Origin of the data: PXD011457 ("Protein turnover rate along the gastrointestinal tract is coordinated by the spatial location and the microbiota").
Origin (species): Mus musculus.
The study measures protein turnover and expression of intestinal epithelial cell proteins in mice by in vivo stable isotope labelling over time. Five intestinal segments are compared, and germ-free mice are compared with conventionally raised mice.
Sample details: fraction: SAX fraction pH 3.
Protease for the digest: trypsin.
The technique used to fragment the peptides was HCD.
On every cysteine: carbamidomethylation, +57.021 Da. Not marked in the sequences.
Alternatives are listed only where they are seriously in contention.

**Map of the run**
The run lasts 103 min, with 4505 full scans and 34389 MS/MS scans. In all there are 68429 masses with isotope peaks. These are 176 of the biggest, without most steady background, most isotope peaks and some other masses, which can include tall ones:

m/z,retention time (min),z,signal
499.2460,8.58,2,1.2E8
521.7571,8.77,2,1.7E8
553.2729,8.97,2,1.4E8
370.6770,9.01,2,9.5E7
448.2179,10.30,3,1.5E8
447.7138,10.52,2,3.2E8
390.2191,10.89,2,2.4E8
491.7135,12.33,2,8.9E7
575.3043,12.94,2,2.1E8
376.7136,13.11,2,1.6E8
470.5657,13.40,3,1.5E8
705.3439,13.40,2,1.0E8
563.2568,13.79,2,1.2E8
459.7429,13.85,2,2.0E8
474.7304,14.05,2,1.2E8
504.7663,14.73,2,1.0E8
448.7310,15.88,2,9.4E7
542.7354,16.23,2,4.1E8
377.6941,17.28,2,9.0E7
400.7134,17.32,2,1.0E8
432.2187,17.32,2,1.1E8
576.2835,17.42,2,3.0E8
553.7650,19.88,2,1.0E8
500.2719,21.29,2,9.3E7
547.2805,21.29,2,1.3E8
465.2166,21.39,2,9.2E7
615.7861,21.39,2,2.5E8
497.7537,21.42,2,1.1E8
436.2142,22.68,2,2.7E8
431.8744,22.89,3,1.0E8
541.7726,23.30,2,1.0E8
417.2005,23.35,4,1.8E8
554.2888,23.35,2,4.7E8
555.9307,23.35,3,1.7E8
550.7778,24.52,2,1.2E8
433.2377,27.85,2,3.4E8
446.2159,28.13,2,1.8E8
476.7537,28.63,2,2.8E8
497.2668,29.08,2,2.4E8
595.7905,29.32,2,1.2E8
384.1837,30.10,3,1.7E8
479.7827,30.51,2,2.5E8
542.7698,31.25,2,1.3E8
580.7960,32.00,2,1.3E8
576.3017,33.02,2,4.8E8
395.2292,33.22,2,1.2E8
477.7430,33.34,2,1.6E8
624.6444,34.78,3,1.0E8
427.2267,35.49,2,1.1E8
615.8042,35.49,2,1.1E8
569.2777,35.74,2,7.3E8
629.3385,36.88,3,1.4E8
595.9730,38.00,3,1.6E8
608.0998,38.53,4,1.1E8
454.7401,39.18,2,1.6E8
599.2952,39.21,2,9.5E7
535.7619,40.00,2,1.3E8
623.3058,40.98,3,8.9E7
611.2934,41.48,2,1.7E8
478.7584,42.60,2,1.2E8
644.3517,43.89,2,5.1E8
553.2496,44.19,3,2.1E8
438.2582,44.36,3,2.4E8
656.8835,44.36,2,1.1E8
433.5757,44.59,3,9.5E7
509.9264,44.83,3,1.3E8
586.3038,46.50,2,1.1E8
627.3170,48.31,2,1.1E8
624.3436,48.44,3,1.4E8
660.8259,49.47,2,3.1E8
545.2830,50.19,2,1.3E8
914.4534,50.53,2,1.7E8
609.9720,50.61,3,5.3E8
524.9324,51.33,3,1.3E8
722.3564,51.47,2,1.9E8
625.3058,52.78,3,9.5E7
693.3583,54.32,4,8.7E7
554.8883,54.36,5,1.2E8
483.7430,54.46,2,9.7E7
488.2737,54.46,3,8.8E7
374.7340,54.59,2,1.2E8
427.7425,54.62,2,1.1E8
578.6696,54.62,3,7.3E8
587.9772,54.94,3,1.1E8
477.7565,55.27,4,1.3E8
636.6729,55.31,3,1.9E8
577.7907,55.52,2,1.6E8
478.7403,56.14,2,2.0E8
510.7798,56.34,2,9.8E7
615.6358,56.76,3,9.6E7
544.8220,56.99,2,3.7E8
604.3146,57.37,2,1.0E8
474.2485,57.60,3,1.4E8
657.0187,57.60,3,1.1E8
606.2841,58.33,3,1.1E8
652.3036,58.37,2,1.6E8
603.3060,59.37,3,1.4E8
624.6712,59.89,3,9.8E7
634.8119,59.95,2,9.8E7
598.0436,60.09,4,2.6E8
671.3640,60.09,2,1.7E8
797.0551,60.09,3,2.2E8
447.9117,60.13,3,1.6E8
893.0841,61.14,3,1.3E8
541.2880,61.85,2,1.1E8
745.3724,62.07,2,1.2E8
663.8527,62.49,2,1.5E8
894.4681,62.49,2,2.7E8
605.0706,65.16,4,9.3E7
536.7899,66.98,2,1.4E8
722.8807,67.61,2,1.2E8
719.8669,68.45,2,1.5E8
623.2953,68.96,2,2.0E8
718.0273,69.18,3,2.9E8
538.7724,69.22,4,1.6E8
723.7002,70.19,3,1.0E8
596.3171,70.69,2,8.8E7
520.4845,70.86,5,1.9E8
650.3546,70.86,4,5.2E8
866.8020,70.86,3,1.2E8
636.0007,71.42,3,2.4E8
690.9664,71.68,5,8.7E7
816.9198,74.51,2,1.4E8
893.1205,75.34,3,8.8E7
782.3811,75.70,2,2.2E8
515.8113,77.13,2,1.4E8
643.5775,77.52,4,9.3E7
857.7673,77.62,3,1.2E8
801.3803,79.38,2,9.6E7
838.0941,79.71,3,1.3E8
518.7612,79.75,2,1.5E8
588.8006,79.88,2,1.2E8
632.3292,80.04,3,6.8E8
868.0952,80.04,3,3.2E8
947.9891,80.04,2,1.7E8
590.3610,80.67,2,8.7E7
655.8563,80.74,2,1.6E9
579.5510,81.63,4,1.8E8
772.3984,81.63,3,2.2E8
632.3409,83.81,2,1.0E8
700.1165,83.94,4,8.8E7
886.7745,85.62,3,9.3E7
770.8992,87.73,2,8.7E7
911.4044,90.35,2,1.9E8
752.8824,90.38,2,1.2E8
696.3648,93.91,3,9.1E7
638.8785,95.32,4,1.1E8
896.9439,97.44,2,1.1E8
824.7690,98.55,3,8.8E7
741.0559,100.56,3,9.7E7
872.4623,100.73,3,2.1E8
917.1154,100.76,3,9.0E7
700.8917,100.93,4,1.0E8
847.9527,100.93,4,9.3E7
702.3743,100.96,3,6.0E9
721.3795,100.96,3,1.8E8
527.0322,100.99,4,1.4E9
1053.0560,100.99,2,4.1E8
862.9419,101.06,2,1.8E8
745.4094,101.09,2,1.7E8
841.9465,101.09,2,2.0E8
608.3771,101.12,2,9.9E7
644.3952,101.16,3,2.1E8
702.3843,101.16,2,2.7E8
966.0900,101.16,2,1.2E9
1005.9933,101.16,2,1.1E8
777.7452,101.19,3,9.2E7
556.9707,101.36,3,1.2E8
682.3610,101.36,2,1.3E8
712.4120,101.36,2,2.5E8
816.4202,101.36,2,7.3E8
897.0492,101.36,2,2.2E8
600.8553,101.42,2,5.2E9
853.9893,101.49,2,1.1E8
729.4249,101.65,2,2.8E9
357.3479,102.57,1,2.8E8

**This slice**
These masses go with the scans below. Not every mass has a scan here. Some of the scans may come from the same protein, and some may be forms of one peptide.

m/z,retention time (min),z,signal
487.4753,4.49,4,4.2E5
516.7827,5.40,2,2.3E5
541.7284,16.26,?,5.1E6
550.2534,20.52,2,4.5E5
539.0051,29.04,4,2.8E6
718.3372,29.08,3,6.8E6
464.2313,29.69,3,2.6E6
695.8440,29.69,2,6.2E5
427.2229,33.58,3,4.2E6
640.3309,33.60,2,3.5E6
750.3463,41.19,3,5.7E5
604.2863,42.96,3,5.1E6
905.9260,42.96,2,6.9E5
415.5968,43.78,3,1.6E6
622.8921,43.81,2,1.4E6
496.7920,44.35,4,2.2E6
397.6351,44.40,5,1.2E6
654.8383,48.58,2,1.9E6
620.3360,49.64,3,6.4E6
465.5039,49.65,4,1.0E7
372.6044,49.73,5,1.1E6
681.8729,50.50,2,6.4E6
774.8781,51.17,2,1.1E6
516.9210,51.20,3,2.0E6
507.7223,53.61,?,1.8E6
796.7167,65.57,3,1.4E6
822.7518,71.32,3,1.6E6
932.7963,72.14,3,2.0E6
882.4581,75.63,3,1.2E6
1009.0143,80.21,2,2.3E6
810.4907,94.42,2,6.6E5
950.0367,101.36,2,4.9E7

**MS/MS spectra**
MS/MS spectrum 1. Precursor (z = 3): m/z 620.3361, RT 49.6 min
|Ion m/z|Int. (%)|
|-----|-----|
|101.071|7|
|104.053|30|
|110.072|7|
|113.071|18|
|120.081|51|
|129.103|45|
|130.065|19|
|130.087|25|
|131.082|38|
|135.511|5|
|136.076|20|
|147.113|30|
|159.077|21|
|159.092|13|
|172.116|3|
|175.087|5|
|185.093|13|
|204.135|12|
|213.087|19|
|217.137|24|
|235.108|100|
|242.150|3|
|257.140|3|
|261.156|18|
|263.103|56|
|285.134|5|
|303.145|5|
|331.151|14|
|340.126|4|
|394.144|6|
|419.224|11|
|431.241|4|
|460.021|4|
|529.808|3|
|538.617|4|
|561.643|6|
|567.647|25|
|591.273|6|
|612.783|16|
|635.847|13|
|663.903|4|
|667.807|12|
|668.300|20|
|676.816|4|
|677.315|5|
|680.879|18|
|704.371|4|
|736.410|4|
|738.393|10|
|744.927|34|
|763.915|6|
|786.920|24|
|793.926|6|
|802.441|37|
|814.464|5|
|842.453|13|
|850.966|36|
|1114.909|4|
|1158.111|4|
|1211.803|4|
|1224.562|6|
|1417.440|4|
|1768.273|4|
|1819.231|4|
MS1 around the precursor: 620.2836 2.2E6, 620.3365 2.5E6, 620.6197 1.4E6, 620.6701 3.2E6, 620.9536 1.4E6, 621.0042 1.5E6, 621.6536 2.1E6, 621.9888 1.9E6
Proposed peptide: ASPDYERIINLRHFK
Certainty: 0.90
Identified fragments: 147.113 y1 | 431.241 y3 | 814.464 y6 | 744.927 y11++ | 802.441 y12++ | 850.966 y13++ | 567.647 y13+++ | 159.077 b2 | 129.103 y1-H2O | 130.087 y1-NH3 | 736.410 y11-NH3++ | 793.926 y12-NH3++ | 842.453 y13-NH3++ | 131.082 a2 | 110.072 imm(H) | 120.081 imm(F) | 136.076 imm(Y)

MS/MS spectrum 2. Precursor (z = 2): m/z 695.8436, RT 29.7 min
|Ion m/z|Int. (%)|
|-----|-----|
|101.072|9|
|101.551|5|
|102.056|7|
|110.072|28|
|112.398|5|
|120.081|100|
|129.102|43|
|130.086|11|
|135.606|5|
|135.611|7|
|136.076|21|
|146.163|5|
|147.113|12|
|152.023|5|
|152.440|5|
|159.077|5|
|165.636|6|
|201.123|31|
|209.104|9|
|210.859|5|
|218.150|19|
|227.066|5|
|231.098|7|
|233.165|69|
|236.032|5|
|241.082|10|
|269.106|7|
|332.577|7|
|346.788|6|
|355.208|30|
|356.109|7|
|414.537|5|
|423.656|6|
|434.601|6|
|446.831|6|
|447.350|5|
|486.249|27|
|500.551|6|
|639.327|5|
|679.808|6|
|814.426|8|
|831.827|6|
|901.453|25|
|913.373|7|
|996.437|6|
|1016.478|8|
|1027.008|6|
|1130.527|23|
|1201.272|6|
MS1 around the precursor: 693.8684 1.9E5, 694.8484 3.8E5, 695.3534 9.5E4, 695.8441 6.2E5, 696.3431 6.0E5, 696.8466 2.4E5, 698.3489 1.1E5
Proposed peptide: IFNDSTNIMHAK
Certainty: 0.99
Identified fragments: 147.113 y1 | 218.150 y2 | 355.208 y3 | 486.249 y4 | 814.426 y7 | 901.453 y8 | 1016.478 y9 | 1130.527 y10 | 129.102 y1-H2O | 130.086 y1-NH3 | 201.123 y2-NH3 | 233.165 a2 | 209.104 int. HA | 269.106 int. MH | 110.072 imm(H) | 120.081 imm(F)

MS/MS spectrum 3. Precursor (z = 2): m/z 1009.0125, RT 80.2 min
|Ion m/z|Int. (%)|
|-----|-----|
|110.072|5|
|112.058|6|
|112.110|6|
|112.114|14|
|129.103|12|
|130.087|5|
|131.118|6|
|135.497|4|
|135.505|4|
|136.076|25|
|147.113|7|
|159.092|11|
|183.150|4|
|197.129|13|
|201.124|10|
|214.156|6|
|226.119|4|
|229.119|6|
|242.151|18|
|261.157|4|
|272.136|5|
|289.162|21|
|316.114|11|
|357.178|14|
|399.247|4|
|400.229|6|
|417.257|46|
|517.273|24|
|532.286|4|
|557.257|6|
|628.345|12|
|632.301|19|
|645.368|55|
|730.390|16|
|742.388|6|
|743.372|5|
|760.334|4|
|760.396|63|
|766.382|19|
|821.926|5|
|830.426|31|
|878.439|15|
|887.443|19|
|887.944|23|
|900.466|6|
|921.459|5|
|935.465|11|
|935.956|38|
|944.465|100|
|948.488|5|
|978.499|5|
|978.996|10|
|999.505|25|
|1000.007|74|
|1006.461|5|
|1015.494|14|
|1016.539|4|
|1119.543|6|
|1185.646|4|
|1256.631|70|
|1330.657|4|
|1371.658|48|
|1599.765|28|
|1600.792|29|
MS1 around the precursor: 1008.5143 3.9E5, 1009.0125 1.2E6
Proposed peptide: LQDAEIARLMDDLDRNK picked at isotope +1
Certainty: 0.99
Identified fragments: 147.113 y1 | 261.157 y2 | 417.257 y3 | 532.286 y4 | 645.368 y5 | 760.396 y6 | 1006.461 y8 | 1119.543 y9 | 730.390 y12++ | 830.426 y14++ | 887.944 y15++ | 242.151 b2 | 357.178 b3 | 557.257 b5 | 1256.631 b11 | 1371.658 b12 | 1599.765 b14 | 878.439 b15++ | 935.465 b16++ | 129.103 y1-H2O | 130.087 y1-NH3 | 399.247 y3-H2O | 400.229 y3-NH3 | 628.345 y5-NH3 | 742.388 y6-H2O | 743.372 y6-NH3 | 214.156 a2 | 999.505 prec-H2O++ | 1000.007 prec-NH3++ | 201.124 int. DL-CO | 229.119 int. DL | 272.136 int. DR | 316.114 int. DAE

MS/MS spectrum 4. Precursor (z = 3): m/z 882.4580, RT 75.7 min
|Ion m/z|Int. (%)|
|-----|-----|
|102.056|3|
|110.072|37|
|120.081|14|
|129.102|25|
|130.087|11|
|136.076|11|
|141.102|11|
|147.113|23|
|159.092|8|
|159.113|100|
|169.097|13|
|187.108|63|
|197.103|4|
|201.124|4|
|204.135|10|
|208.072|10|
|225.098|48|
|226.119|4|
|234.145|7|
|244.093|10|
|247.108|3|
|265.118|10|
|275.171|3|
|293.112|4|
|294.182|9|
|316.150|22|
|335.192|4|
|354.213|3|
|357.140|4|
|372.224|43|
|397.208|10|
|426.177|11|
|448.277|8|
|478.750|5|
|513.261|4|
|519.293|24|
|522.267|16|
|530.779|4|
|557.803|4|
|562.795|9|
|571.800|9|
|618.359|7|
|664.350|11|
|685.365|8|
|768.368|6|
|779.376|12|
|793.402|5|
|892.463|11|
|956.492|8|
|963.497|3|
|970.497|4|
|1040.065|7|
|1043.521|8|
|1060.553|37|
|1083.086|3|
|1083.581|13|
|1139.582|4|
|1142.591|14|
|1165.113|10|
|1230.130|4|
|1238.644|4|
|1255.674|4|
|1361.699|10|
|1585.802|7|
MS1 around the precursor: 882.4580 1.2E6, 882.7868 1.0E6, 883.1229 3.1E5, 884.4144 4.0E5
Proposed peptide: SHYEVRLASVLNTDPALDSELTSK
Certainty: 0.90
Identified fragments: 147.113 y1 | 234.145 y2 | 335.192 y3 | 448.277 y4 | 664.350 y6 | 779.376 y7 | 892.463 y8 | 963.497 y9 | 1060.553 y10 | 530.779 y10++ | 225.098 b2 | 956.492 b8 | 478.750 b8++ | 1043.521 b9 | 522.267 b9++ | 1142.591 b10 | 571.800 b10++ | 1255.674 b11 | 685.365 b12++ | 1585.802 b14 | 793.402 b14++ | 129.102 y1-H2O | 130.087 y1-NH3 | 159.092 y3-H2O++ | 513.261 b9-H2O++ | 562.795 b10-H2O++ | 1238.644 b11-NH3 | 197.103 a2 | 141.102 int. PA-CO | 169.097 int. PA | 265.118 int. YE-CO | 293.112 int. YE | 397.208 int. DPAL | 102.056 imm(E) | 110.072 imm(H) | 136.076 imm(Y)
Likely interfering peptide: SVEYSTVVRPICLPDATHVFPAGK/3 at m/z 881.79, with 187.108 b2 | 204.135 y2 | 275.171 y3 | 316.150 b3 | 372.224 y4 | 519.293 y5 | 618.359 y6 | 1139.582 y11

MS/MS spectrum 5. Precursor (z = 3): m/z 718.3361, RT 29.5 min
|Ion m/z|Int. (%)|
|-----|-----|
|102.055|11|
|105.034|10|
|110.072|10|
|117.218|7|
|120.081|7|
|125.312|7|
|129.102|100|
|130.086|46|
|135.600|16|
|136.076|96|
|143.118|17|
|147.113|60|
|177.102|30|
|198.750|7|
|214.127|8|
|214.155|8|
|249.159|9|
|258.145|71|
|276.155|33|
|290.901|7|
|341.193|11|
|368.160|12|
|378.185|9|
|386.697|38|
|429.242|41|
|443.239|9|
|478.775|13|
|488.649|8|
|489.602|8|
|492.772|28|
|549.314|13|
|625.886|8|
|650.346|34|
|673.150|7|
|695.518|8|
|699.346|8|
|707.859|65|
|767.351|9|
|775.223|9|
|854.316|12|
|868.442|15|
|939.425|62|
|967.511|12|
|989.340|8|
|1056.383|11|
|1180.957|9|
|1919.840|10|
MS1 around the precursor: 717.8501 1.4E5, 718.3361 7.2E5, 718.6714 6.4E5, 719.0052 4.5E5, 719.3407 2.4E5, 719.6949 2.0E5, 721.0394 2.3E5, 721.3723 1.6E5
Proposed peptide: RREAVCIVLSDDTCSDEK
Certainty: 0.90
Identified fragments: 147.113 y1 | 276.155 y2 | 854.316 y7 | 1056.383 y9 | 386.697 b6++ | 443.239 b7++ | 492.772 b8++ | 549.314 b9++ | 650.346 b11++ | 707.859 b12++ | 939.425 b16++ | 129.102 y1-H2O | 130.086 y1-NH3 | 258.145 y2-H2O | 378.185 b6-NH3++ | 868.442 b7-NH3 | 967.511 b8-NH3 | 699.346 b12-NH3++ | 102.055 imm(E)

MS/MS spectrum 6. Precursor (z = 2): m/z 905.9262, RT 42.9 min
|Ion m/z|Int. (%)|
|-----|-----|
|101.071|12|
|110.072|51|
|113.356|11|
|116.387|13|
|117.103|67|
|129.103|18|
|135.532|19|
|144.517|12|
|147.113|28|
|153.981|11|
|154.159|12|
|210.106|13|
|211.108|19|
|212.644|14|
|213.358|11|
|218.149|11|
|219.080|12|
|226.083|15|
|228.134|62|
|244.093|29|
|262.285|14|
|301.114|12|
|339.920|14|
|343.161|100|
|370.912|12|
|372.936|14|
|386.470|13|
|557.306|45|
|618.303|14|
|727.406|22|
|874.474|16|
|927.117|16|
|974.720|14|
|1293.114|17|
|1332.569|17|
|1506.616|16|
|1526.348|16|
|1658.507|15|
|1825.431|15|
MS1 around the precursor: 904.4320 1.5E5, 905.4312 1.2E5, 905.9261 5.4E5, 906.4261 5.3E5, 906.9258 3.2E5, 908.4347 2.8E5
Proposed peptide: VQDMDGQYFGLHTTAK
Certainty: 0.90
Identified fragments: 147.113 y1 | 218.149 y2 | 557.306 y5 | 727.406 y7 | 874.474 y8 | 228.134 b2 | 343.161 b3 | 129.103 y1-H2O | 211.108 b2-NH3 | 244.093 int. QD | 301.114 int. DGQ | 101.071 imm(Q) | 110.072 imm(H)

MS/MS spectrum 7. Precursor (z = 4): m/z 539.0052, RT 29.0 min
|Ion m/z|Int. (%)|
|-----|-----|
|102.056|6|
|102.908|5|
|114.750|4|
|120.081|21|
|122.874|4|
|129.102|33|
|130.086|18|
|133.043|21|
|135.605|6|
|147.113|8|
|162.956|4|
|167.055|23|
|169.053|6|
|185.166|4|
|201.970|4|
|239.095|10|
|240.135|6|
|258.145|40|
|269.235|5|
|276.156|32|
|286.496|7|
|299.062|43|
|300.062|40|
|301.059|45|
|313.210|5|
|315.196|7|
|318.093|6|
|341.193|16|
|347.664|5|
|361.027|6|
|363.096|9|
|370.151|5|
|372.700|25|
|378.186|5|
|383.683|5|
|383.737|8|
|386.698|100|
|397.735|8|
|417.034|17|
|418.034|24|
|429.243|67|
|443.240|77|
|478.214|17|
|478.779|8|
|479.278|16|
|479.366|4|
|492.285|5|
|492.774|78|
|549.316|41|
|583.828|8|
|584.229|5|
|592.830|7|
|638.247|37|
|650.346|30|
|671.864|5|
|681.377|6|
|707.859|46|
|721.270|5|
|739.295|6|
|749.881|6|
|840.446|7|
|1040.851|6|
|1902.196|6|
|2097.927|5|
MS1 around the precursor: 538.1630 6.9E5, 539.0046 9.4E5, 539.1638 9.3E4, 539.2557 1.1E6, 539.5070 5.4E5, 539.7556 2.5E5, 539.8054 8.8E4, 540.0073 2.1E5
Same neutral mass as scan 5, at another charge. The peaks in common include scan 5's b6++, b7++, b8++, b9++, b11++, b12++, y1 and y2.
Proposed peptide: RREAVCIVLSDDTCSDEK
Certainty: 0.99
Identified fragments: 147.113 y1 | 276.156 y2 | 478.214 y4 | 638.247 y5 | 739.295 y6 | 370.151 y6++ | 313.210 b2 | 386.698 b6++ | 443.240 b7++ | 492.774 b8++ | 549.316 b9++ | 592.830 b10++ | 650.346 b11++ | 707.859 b12++ | 129.102 y1-H2O | 130.086 y1-NH3 | 258.145 y2-H2O | 378.186 b6-NH3++ | 583.828 b10-H2O++ | 318.093 int. SDD | 363.096 int. CSD | 102.056 imm(E) | 133.043 imm(C(cam))

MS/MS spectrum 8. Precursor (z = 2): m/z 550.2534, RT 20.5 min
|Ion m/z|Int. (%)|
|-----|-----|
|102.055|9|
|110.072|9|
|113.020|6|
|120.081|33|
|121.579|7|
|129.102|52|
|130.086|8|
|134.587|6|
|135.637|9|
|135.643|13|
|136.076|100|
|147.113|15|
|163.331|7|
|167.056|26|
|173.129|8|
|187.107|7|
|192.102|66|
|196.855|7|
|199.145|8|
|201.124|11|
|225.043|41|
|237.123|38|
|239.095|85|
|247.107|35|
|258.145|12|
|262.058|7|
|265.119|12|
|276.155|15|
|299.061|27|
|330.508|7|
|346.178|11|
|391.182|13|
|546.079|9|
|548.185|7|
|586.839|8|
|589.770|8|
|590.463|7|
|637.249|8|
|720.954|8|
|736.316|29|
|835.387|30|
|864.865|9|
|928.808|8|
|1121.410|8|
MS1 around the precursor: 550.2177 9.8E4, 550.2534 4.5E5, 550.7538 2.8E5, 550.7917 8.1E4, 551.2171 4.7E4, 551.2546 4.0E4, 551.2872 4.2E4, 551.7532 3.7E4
Proposed peptide: YTVVMDDEK
Certainty: 0.99
Identified fragments: 147.113 y1 | 276.155 y2 | 391.182 y3 | 637.249 y5 | 736.316 y6 | 835.387 y7 | 265.119 b2 | 129.102 y1-H2O | 130.086 y1-NH3 | 258.145 y2-H2O | 247.107 b2-H2O | 346.178 b3-H2O | 237.123 a2 | 102.055 imm(E) | 136.076 imm(Y)

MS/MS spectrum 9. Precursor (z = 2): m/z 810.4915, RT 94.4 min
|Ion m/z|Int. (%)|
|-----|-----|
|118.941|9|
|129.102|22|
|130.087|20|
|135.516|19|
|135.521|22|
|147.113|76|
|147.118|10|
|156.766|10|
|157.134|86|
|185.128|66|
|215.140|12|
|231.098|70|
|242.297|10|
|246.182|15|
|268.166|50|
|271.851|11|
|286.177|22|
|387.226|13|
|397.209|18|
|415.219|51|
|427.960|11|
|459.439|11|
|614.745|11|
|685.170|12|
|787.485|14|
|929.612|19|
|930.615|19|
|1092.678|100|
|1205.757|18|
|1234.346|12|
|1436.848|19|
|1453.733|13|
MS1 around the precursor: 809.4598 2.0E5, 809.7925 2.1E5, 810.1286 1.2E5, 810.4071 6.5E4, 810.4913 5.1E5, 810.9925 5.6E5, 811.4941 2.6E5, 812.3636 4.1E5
Proposed peptide: AITEIYLTRLLSVK
Certainty: 0.99
Identified fragments: 147.113 y1 | 246.182 y2 | 929.612 y8 | 1092.678 y9 | 1205.757 y10 | 185.128 b2 | 286.177 b3 | 415.219 b4 | 129.102 y1-H2O | 130.087 y1-NH3 | 268.166 b3-H2O | 397.209 b4-H2O | 157.134 a2 | 387.226 a4 | 215.140 int. IT | 231.098 int. TE | 930.615 y8 13C

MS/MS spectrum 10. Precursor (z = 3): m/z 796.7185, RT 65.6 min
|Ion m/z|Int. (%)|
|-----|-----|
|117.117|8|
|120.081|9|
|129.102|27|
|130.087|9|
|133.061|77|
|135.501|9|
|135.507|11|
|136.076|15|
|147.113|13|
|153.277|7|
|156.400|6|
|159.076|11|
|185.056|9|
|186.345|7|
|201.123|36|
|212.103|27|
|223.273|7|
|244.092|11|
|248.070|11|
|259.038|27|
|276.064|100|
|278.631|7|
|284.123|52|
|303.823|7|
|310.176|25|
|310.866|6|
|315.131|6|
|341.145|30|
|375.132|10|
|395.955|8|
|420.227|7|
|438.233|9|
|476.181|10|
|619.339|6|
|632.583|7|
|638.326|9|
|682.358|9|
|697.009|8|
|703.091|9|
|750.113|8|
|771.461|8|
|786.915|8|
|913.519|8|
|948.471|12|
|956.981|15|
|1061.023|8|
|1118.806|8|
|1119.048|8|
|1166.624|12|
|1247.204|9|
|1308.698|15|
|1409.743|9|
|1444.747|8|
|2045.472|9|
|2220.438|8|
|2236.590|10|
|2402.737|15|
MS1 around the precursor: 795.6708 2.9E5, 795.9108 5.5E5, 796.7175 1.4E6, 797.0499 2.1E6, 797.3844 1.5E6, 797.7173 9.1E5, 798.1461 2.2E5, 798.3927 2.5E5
Proposed peptide: DCVTPNEYTAACSRLLVQYK
Certainty: 0.99
Identified fragments: 147.113 y1 | 310.176 y2 | 438.233 y3 | 1166.624 y9 | 619.339 y10++ | 1308.698 y11 | 1409.743 y12 | 786.915 y13++ | 956.981 y16++ | 276.064 b2 | 375.132 b3 | 476.181 b4 | 129.102 y1-H2O | 130.087 y1-NH3 | 948.471 y16-NH3++ | 248.070 a2 | 341.145 int. PNE | 136.076 imm(Y)

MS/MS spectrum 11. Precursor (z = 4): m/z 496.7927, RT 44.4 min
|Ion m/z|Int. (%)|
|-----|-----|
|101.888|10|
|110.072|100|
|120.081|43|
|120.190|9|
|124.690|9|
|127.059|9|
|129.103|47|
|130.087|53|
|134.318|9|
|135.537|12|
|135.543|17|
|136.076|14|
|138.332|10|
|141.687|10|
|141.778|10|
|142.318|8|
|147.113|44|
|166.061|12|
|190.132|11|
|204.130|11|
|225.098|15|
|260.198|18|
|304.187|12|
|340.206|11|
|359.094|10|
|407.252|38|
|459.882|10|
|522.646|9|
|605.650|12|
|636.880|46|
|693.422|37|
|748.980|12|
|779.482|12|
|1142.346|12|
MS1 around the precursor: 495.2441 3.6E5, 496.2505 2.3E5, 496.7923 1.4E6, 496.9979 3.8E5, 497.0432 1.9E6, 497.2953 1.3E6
Proposed peptide: RLHLSPVRLAELHSDLK
Certainty: 0.90
Identified fragments: 147.113 y1 | 260.198 y2 | 407.252 b3 | 204.130 b3++ | 304.187 b5++ | 636.880 b11++ | 693.422 b12++ | 129.103 y1-H2O | 130.087 y1-NH3 | 225.098 int. HS | 110.072 imm(H)

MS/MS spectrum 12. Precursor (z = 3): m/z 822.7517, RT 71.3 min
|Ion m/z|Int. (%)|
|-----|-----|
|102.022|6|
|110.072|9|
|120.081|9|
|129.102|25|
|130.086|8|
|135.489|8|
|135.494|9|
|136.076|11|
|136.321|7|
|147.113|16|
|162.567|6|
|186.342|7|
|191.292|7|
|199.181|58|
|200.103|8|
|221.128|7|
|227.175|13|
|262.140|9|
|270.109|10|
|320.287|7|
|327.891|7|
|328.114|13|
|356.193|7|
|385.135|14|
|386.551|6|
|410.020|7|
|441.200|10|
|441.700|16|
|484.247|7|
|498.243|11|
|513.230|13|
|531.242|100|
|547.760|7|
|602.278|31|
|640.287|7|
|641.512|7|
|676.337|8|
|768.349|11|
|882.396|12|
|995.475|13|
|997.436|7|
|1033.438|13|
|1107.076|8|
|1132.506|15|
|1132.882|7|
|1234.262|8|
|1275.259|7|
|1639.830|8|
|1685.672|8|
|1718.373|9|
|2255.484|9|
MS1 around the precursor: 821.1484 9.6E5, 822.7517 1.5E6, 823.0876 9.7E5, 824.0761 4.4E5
Proposed peptide: ILPDDLAQQNLIVSNTEAPGDDK
Certainty: 0.90
Identified fragments: 147.113 y1 | 262.140 y2 | 531.242 y5 | 602.278 y6 | 1033.438 y10 | 1132.506 y11 | 227.175 b2 | 129.102 y1-H2O | 130.086 y1-NH3 | 513.230 y5-H2O | 199.181 a2 | 200.103 int. AQ | 270.109 int. PGD | 328.114 int. PDD | 356.193 int. QNL | 385.135 int. PGDD | 441.200 int. LPDD

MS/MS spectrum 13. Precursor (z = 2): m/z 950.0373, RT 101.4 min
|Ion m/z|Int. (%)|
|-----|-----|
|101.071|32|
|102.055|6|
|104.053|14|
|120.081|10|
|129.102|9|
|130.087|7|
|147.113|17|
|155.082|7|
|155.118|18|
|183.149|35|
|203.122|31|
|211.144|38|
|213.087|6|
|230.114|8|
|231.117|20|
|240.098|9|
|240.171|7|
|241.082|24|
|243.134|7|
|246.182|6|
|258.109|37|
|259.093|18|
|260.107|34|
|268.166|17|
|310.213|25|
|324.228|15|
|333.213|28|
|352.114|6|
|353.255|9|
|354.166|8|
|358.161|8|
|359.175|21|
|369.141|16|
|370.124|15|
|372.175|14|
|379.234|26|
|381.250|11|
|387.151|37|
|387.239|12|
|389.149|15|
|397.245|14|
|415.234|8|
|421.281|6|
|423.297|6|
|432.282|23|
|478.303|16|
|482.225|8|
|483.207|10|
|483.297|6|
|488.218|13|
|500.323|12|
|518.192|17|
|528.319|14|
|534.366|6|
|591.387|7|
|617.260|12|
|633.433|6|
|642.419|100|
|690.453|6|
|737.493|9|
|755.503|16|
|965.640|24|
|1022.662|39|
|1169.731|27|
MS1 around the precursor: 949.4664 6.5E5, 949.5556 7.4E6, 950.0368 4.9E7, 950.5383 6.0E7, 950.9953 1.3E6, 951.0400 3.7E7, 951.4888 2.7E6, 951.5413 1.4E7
Proposed peptide: VMQEEIFGPILPIVSVK
Certainty: 0.99
Identified fragments: 147.113 y1 | 246.182 y2 | 333.213 y3 | 432.282 y4 | 642.419 y6 | 755.503 y7 | 965.640 y9 | 1022.662 y10 | 1169.731 y11 | 231.117 b2 | 359.175 b3 | 488.218 b4 | 617.260 b5 | 129.102 y1-H2O | 130.087 y1-NH3 | 737.493 y7-H2O | 203.122 a2 | 268.166 int. GPI | 310.213 int. PIV | 324.228 int. PIL | 354.166 int. EEI-H2O | 369.141 int. QEE-H2O | 372.175 int. EEI | 381.250 int. GPIL | 387.151 int. QEE | 389.149 int. MQE | 397.245 int. PIVS | 415.234 int. IFGP | 421.281 int. PILP | 423.297 int. LPIV | 518.192 int. MQEE | 534.366 int. PILPI | 633.433 int. PILPIV | 101.071 imm(Q) | 102.055 imm(E) | 104.053 imm(M) | 120.081 imm(F)

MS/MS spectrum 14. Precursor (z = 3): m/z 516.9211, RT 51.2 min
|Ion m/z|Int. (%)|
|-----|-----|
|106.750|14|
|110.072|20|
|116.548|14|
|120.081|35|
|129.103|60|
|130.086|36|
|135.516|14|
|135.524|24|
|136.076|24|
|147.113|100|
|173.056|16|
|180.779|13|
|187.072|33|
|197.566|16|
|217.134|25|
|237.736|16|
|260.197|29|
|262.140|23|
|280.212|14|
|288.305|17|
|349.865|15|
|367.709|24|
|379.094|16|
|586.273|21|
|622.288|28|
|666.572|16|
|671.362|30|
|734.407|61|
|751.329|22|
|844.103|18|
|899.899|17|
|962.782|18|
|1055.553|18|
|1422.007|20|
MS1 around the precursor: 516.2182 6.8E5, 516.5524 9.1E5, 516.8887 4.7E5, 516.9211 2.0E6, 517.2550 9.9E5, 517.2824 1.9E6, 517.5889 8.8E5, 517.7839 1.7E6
Proposed peptide: NWREIVESCDLK
Certainty: 0.90
Identified fragments: 147.113 y1 | 260.197 y2 | 622.288 y5 | 751.329 y6 | 586.273 b4 | 129.103 y1-H2O | 130.086 y1-NH3

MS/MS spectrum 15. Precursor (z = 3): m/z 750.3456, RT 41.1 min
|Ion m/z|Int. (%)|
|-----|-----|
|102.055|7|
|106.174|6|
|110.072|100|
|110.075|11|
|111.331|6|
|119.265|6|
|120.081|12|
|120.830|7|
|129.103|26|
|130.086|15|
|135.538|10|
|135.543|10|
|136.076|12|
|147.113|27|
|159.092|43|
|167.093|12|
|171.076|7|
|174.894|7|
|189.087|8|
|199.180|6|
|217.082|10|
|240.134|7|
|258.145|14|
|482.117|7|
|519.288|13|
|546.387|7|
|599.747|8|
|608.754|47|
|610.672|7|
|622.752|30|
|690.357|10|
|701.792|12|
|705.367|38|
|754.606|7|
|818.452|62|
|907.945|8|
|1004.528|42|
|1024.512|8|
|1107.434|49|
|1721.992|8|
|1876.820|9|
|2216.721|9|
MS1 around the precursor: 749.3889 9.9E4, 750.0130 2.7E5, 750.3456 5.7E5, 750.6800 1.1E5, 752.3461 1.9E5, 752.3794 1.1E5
Proposed peptide: SECSRAEETGHWLWSREK picked at isotope +1
Certainty: 0.90
Identified fragments: 147.113 y1 | 519.288 y4 | 705.367 y5 | 818.452 y6 | 1004.528 y7 | 217.082 b2 | 1107.434 b10 | 622.752 b11++ | 129.103 y1-H2O | 130.086 y1-NH3 | 258.145 y2-H2O | 189.087 a2 | 102.055 imm(E) | 110.072 imm(H) | 159.092 imm(W)

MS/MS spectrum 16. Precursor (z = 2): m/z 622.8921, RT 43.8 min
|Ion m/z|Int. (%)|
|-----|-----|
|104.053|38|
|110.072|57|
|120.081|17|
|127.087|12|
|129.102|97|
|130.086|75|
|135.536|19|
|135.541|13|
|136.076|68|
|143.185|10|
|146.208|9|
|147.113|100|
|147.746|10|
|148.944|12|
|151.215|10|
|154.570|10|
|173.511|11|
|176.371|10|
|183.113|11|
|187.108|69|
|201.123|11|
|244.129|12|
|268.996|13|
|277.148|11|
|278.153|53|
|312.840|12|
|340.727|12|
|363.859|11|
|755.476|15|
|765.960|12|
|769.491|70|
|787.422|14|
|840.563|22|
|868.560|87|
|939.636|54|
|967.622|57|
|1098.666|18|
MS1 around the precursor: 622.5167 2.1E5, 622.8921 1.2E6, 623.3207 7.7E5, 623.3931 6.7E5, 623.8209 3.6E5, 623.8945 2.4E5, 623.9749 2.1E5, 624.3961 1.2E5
Proposed peptide: ITRLITAVVMK
Certainty: 0.90
Identified fragments: 147.113 y1 | 278.153 y2 | 769.491 b7 | 868.560 b8 | 967.622 b9 | 1098.666 b10 | 129.102 y1-H2O | 130.086 y1-NH3 | 340.727 b6-H2O++ | 840.563 a8 | 939.636 a9 | 104.053 imm(M)

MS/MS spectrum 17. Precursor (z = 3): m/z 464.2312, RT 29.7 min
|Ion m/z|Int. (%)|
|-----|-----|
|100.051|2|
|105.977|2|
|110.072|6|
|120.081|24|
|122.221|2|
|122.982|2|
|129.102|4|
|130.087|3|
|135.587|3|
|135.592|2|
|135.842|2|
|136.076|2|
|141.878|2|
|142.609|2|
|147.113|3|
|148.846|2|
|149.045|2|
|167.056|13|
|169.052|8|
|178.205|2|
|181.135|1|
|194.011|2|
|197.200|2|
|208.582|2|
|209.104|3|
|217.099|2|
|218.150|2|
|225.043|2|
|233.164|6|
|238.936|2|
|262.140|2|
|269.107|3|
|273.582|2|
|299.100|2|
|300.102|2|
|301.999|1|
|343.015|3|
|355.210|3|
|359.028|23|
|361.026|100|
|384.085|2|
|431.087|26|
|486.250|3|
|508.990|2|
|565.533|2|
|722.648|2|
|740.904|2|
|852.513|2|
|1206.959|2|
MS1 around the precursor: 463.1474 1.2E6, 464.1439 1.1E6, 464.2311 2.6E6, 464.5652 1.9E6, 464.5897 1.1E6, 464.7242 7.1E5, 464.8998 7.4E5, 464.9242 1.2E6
Same neutral mass as scan 2, at another charge and at about the same time. Shared peaks include that scan's y1, y2, y3 and y4.
Proposed peptide: IFNDSTNIMHAK
Certainty: 0.90
Identified fragments: 147.113 y1 | 218.150 y2 | 355.210 y3 | 486.250 y4 | 129.102 y1-H2O | 130.087 y1-NH3 | 233.164 a2 | 110.072 imm(H) | 120.081 imm(F)

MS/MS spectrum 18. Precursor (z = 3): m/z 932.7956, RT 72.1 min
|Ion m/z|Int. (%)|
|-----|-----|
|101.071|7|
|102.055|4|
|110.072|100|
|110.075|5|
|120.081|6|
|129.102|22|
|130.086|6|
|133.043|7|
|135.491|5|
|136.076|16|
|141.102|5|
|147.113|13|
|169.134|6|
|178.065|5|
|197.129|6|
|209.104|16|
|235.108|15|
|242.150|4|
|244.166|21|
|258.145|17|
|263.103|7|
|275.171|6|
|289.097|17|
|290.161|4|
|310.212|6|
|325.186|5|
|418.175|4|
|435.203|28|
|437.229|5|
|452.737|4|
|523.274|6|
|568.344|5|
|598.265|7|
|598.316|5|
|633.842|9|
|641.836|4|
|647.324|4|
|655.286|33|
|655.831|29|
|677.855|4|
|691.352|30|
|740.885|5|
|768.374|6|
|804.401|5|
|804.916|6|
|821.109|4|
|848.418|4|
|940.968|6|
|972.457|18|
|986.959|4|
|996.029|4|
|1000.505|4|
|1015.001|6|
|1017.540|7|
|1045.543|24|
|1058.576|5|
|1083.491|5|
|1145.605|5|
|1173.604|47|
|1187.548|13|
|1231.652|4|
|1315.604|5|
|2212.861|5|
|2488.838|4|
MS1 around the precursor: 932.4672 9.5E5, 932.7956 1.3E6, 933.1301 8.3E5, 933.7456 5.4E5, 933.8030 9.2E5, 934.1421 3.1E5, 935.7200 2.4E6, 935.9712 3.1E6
Proposed peptide: DFLNRSAQLQHAVQSQGFIGYCQK picked at isotope +1
Certainty: 0.99
Identified fragments: 147.113 y1 | 275.171 y2 | 435.203 y3 | 598.265 y4 | 655.286 y5 | 768.374 y6 | 972.457 y8 | 1187.548 y10 | 1315.604 y11 | 263.103 b2 | 804.401 b7 | 1045.543 b9 | 523.274 b9++ | 1173.604 b10 | 655.831 b11++ | 691.352 b12++ | 740.885 b13++ | 804.916 b14++ | 940.968 b17++ | 129.102 y1-H2O | 130.086 y1-NH3 | 258.145 y2-NH3 | 418.175 y3-NH3 | 1083.491 y9-NH3 | 647.324 b11-NH3++ | 235.108 a2 | 1017.540 a9 | 1145.605 a10 | 209.104 int. HA | 242.150 int. QL | 289.097 int. CQ | 101.071 imm(Q) | 110.072 imm(H) | 120.081 imm(F) | 133.043 imm(C(cam)) | 136.076 imm(Y)

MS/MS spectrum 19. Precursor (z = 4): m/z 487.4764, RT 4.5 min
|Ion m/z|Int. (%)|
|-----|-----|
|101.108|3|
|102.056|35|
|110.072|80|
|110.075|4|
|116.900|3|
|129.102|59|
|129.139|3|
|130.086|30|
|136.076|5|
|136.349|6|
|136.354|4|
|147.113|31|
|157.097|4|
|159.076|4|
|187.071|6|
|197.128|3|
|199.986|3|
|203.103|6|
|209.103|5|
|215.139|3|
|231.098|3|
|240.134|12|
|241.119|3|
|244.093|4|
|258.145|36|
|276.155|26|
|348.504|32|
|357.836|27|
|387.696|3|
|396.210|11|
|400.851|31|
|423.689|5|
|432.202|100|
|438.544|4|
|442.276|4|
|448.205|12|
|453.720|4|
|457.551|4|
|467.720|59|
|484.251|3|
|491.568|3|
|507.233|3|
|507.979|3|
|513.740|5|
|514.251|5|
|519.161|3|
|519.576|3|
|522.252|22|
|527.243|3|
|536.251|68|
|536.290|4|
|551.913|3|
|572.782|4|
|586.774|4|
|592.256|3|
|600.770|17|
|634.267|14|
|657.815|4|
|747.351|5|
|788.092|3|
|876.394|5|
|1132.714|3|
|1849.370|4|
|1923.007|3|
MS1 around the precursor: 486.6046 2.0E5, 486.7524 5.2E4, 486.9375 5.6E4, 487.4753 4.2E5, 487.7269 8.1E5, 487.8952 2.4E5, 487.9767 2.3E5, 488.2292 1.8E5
Proposed peptide: RSSSRSSDAHELGEGDEK
Certainty: 0.99
Identified fragments: 147.113 y1 | 276.155 y2 | 448.205 y4 | 634.267 y6 | 747.351 y7 | 876.394 y8 | 507.233 y9++ | 432.202 b8++ | 467.720 b9++ | 536.251 b10++ | 357.836 b10+++ | 600.770 b11++ | 400.851 b11+++ | 438.544 b12+++ | 457.551 b13+++ | 519.576 b15+++ | 129.102 y1-H2O | 130.086 y1-NH3 | 258.145 y2-H2O | 423.689 b8-NH3++ | 527.243 b10-H2O++ | 592.256 b11-NH3++ | 159.076 int. DA-CO | 187.071 int. DA | 209.103 int. AH | 244.093 int. GEG | 101.108 imm(K) | 102.056 imm(E) | 110.072 imm(H)

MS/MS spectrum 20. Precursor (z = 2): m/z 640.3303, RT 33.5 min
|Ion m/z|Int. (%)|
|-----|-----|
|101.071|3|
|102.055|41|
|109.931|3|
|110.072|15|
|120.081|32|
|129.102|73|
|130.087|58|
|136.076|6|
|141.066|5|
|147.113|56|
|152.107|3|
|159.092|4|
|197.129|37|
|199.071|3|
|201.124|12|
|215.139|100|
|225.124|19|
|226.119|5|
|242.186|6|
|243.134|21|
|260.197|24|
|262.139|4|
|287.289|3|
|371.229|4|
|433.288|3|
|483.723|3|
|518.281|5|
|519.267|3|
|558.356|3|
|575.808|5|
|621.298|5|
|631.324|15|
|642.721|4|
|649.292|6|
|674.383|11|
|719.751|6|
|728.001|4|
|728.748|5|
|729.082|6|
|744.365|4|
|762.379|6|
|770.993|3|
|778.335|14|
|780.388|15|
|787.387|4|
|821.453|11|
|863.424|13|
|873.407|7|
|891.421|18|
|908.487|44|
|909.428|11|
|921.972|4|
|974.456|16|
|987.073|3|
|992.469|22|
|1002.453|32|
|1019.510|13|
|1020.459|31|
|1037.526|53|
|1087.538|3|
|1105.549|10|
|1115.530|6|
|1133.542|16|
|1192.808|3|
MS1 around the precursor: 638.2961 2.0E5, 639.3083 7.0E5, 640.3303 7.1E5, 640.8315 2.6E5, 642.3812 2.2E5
Proposed peptide: ELESFREELK
Certainty: 0.99
Identified fragments: 147.113 y1 | 260.197 y2 | 518.281 y4 | 674.383 y5 | 821.453 y6 | 908.487 y7 | 1037.526 y8 | 519.267 y8++ | 575.808 y9++ | 243.134 b2 | 762.379 b6 | 891.421 b7 | 1020.459 b8 | 1133.542 b9 | 129.102 y1-H2O | 130.087 y1-NH3 | 242.186 y2-H2O | 371.229 y3-H2O | 1019.510 y8-H2O | 225.124 b2-H2O | 744.365 b6-H2O | 873.407 b7-H2O | 1002.453 b8-H2O | 1115.530 b9-H2O | 102.055 a1 | 215.139 a2 | 863.424 a7 | 992.469 a8 | 1105.549 a9 | 631.324 prec-H2O++ | 120.081 imm(F)

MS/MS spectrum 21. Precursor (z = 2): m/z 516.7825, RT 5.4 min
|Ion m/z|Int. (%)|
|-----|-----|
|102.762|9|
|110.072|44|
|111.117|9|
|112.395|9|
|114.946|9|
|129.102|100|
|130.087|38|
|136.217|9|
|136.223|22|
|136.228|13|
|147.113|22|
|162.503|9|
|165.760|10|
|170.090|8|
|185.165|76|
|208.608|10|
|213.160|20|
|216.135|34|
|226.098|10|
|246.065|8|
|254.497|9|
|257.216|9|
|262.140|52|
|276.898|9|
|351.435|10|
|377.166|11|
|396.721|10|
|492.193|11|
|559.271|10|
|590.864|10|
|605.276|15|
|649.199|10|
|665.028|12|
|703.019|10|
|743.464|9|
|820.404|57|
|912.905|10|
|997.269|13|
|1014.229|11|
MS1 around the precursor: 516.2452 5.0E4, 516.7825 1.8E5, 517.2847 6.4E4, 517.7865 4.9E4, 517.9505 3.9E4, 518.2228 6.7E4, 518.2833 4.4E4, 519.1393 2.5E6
Proposed peptide: IVSKIDDDK
Certainty: 0.99
Identified fragments: 147.113 y1 | 262.140 y2 | 377.166 y3 | 492.193 y4 | 605.276 y5 | 820.404 y7 | 213.160 b2 | 129.102 y1-H2O | 130.087 y1-NH3 | 185.165 a2 | 216.135 int. SK

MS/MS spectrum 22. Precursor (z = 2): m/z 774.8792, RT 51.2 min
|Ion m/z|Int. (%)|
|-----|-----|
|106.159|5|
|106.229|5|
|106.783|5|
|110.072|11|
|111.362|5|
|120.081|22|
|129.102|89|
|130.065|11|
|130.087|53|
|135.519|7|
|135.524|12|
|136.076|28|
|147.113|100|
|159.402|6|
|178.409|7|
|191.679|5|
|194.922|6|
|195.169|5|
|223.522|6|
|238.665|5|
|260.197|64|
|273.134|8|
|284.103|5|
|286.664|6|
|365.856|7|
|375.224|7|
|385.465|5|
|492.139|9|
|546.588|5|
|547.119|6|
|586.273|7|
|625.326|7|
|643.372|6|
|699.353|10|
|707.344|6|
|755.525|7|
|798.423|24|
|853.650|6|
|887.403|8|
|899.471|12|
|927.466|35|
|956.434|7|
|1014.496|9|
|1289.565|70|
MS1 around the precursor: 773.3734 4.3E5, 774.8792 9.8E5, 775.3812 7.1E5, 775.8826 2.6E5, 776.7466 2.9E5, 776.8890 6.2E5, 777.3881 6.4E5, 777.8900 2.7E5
The same neutral mass as scan 14, at another charge and at about the same time. The peaks in common include scan 14's b4, y1 and y2.
Proposed peptide: NWREIVESCDLK
Certainty: 0.99
Identified fragments: 147.113 y1 | 260.197 y2 | 375.224 y3 | 586.273 b4 | 699.353 b5 | 798.423 b6 | 927.466 b7 | 1014.496 b8 | 1289.565 b10 | 129.102 y1-H2O | 130.087 y1-NH3 | 284.103 b2-NH3 | 273.134 a2 | 899.471 a7 | 492.139 int. ESCD

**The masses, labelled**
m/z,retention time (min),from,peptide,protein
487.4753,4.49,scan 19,RSSSRSSDAHELGEGDEK,Carmil1
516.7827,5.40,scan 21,IVSKIDDDK,Calu
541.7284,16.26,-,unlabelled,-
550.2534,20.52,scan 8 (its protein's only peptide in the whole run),YTVVMDDEK,Mcf2l (rests on one peptide)
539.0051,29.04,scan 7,RREAVCIVLSDDTCSDEK,Vcp
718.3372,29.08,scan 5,RREAVCIVLSDDTCSDEK,Vcp
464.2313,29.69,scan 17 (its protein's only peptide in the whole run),IFNDSTNIMHAK,Cyp4f14 (rests on one peptide)
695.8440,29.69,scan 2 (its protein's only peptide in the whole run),IFNDSTNIMHAK,Cyp4f14 (rests on one peptide)
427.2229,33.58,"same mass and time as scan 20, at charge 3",ELESFREELK,Lrpap1
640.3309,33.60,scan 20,ELESFREELK,Lrpap1
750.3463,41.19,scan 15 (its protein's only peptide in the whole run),SECSRAEETGHWLWSREK picked at isotope +1,Plxnb2 (rests on one peptide)
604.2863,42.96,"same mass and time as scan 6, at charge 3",VQDMDGQYFGLHTTAK,Dsc2
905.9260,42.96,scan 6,VQDMDGQYFGLHTTAK,Dsc2
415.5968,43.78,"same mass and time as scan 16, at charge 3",ITRLITAVVMK,Sec31a
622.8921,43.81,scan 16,ITRLITAVVMK,Sec31a
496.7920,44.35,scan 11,RLHLSPVRLAELHSDLK,Lrpap1
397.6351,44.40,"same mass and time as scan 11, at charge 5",RLHLSPVRLAELHSDLK,Lrpap1
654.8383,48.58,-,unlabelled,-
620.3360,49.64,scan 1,ASPDYERIINLRHFK,Aldh3a2
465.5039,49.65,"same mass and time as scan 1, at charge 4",ASPDYERIINLRHFK,Aldh3a2
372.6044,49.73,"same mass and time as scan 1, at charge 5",ASPDYERIINLRHFK,Aldh3a2
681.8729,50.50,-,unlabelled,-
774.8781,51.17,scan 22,NWREIVESCDLK,Sec31a
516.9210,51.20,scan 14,NWREIVESCDLK,Sec31a
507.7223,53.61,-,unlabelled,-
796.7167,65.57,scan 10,DCVTPNEYTAACSRLLVQYK,Vps28
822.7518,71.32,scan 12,ILPDDLAQQNLIVSNTEAPGDDK,Dsc2
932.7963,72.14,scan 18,DFLNRSAQLQHAVQSQGFIGYCQK picked at isotope +1,Sec31a
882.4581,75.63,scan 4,SHYEVRLASVLNTDPALDSELTSK,Dpp3
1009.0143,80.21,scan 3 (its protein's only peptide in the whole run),LQDAEIARLMDDLDRNK picked at isotope +1,S100a6 (rests on one peptide)
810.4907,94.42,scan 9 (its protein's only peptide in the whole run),AITEIYLTRLLSVK,Plxnb2 (rests on one peptide)
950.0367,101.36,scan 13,VMQEEIFGPILPIVSVK,Aldh3a2

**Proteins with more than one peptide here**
- Scans 1 and 13: 2 peptides of Aldehyde dehydrogenase family 3 member A2 (Aldh3a2, P47740). These scans cover residues 275-289 and 327-343 of its 484 residues.
- Scans 6 and 12: 2 peptides of Desmocollin-2 (Dsc2, P55292). These scans cover residues 325-340 and 727-749 of its 902 residues.
- Scans 9 and 15: 2 peptides of Plexin-B2 (Plxnb2, B2RXS4). These scans cover residues 501-518 and 1620-1633 of its 1842 residues.
- Scans 11 and 20: 2 peptides of Alpha-2-macroglobulin receptor-associated protein (Lrpap1, P55302). These scans cover residues 71-87 and 276-285 of its 360 residues.
- Scans 14, 16, 18 and 22: 3 peptides of Protein transport protein Sec31A (Sec31a, Q3UPL0). These scans cover residues 436-459 and 624-646 of its 1230 residues.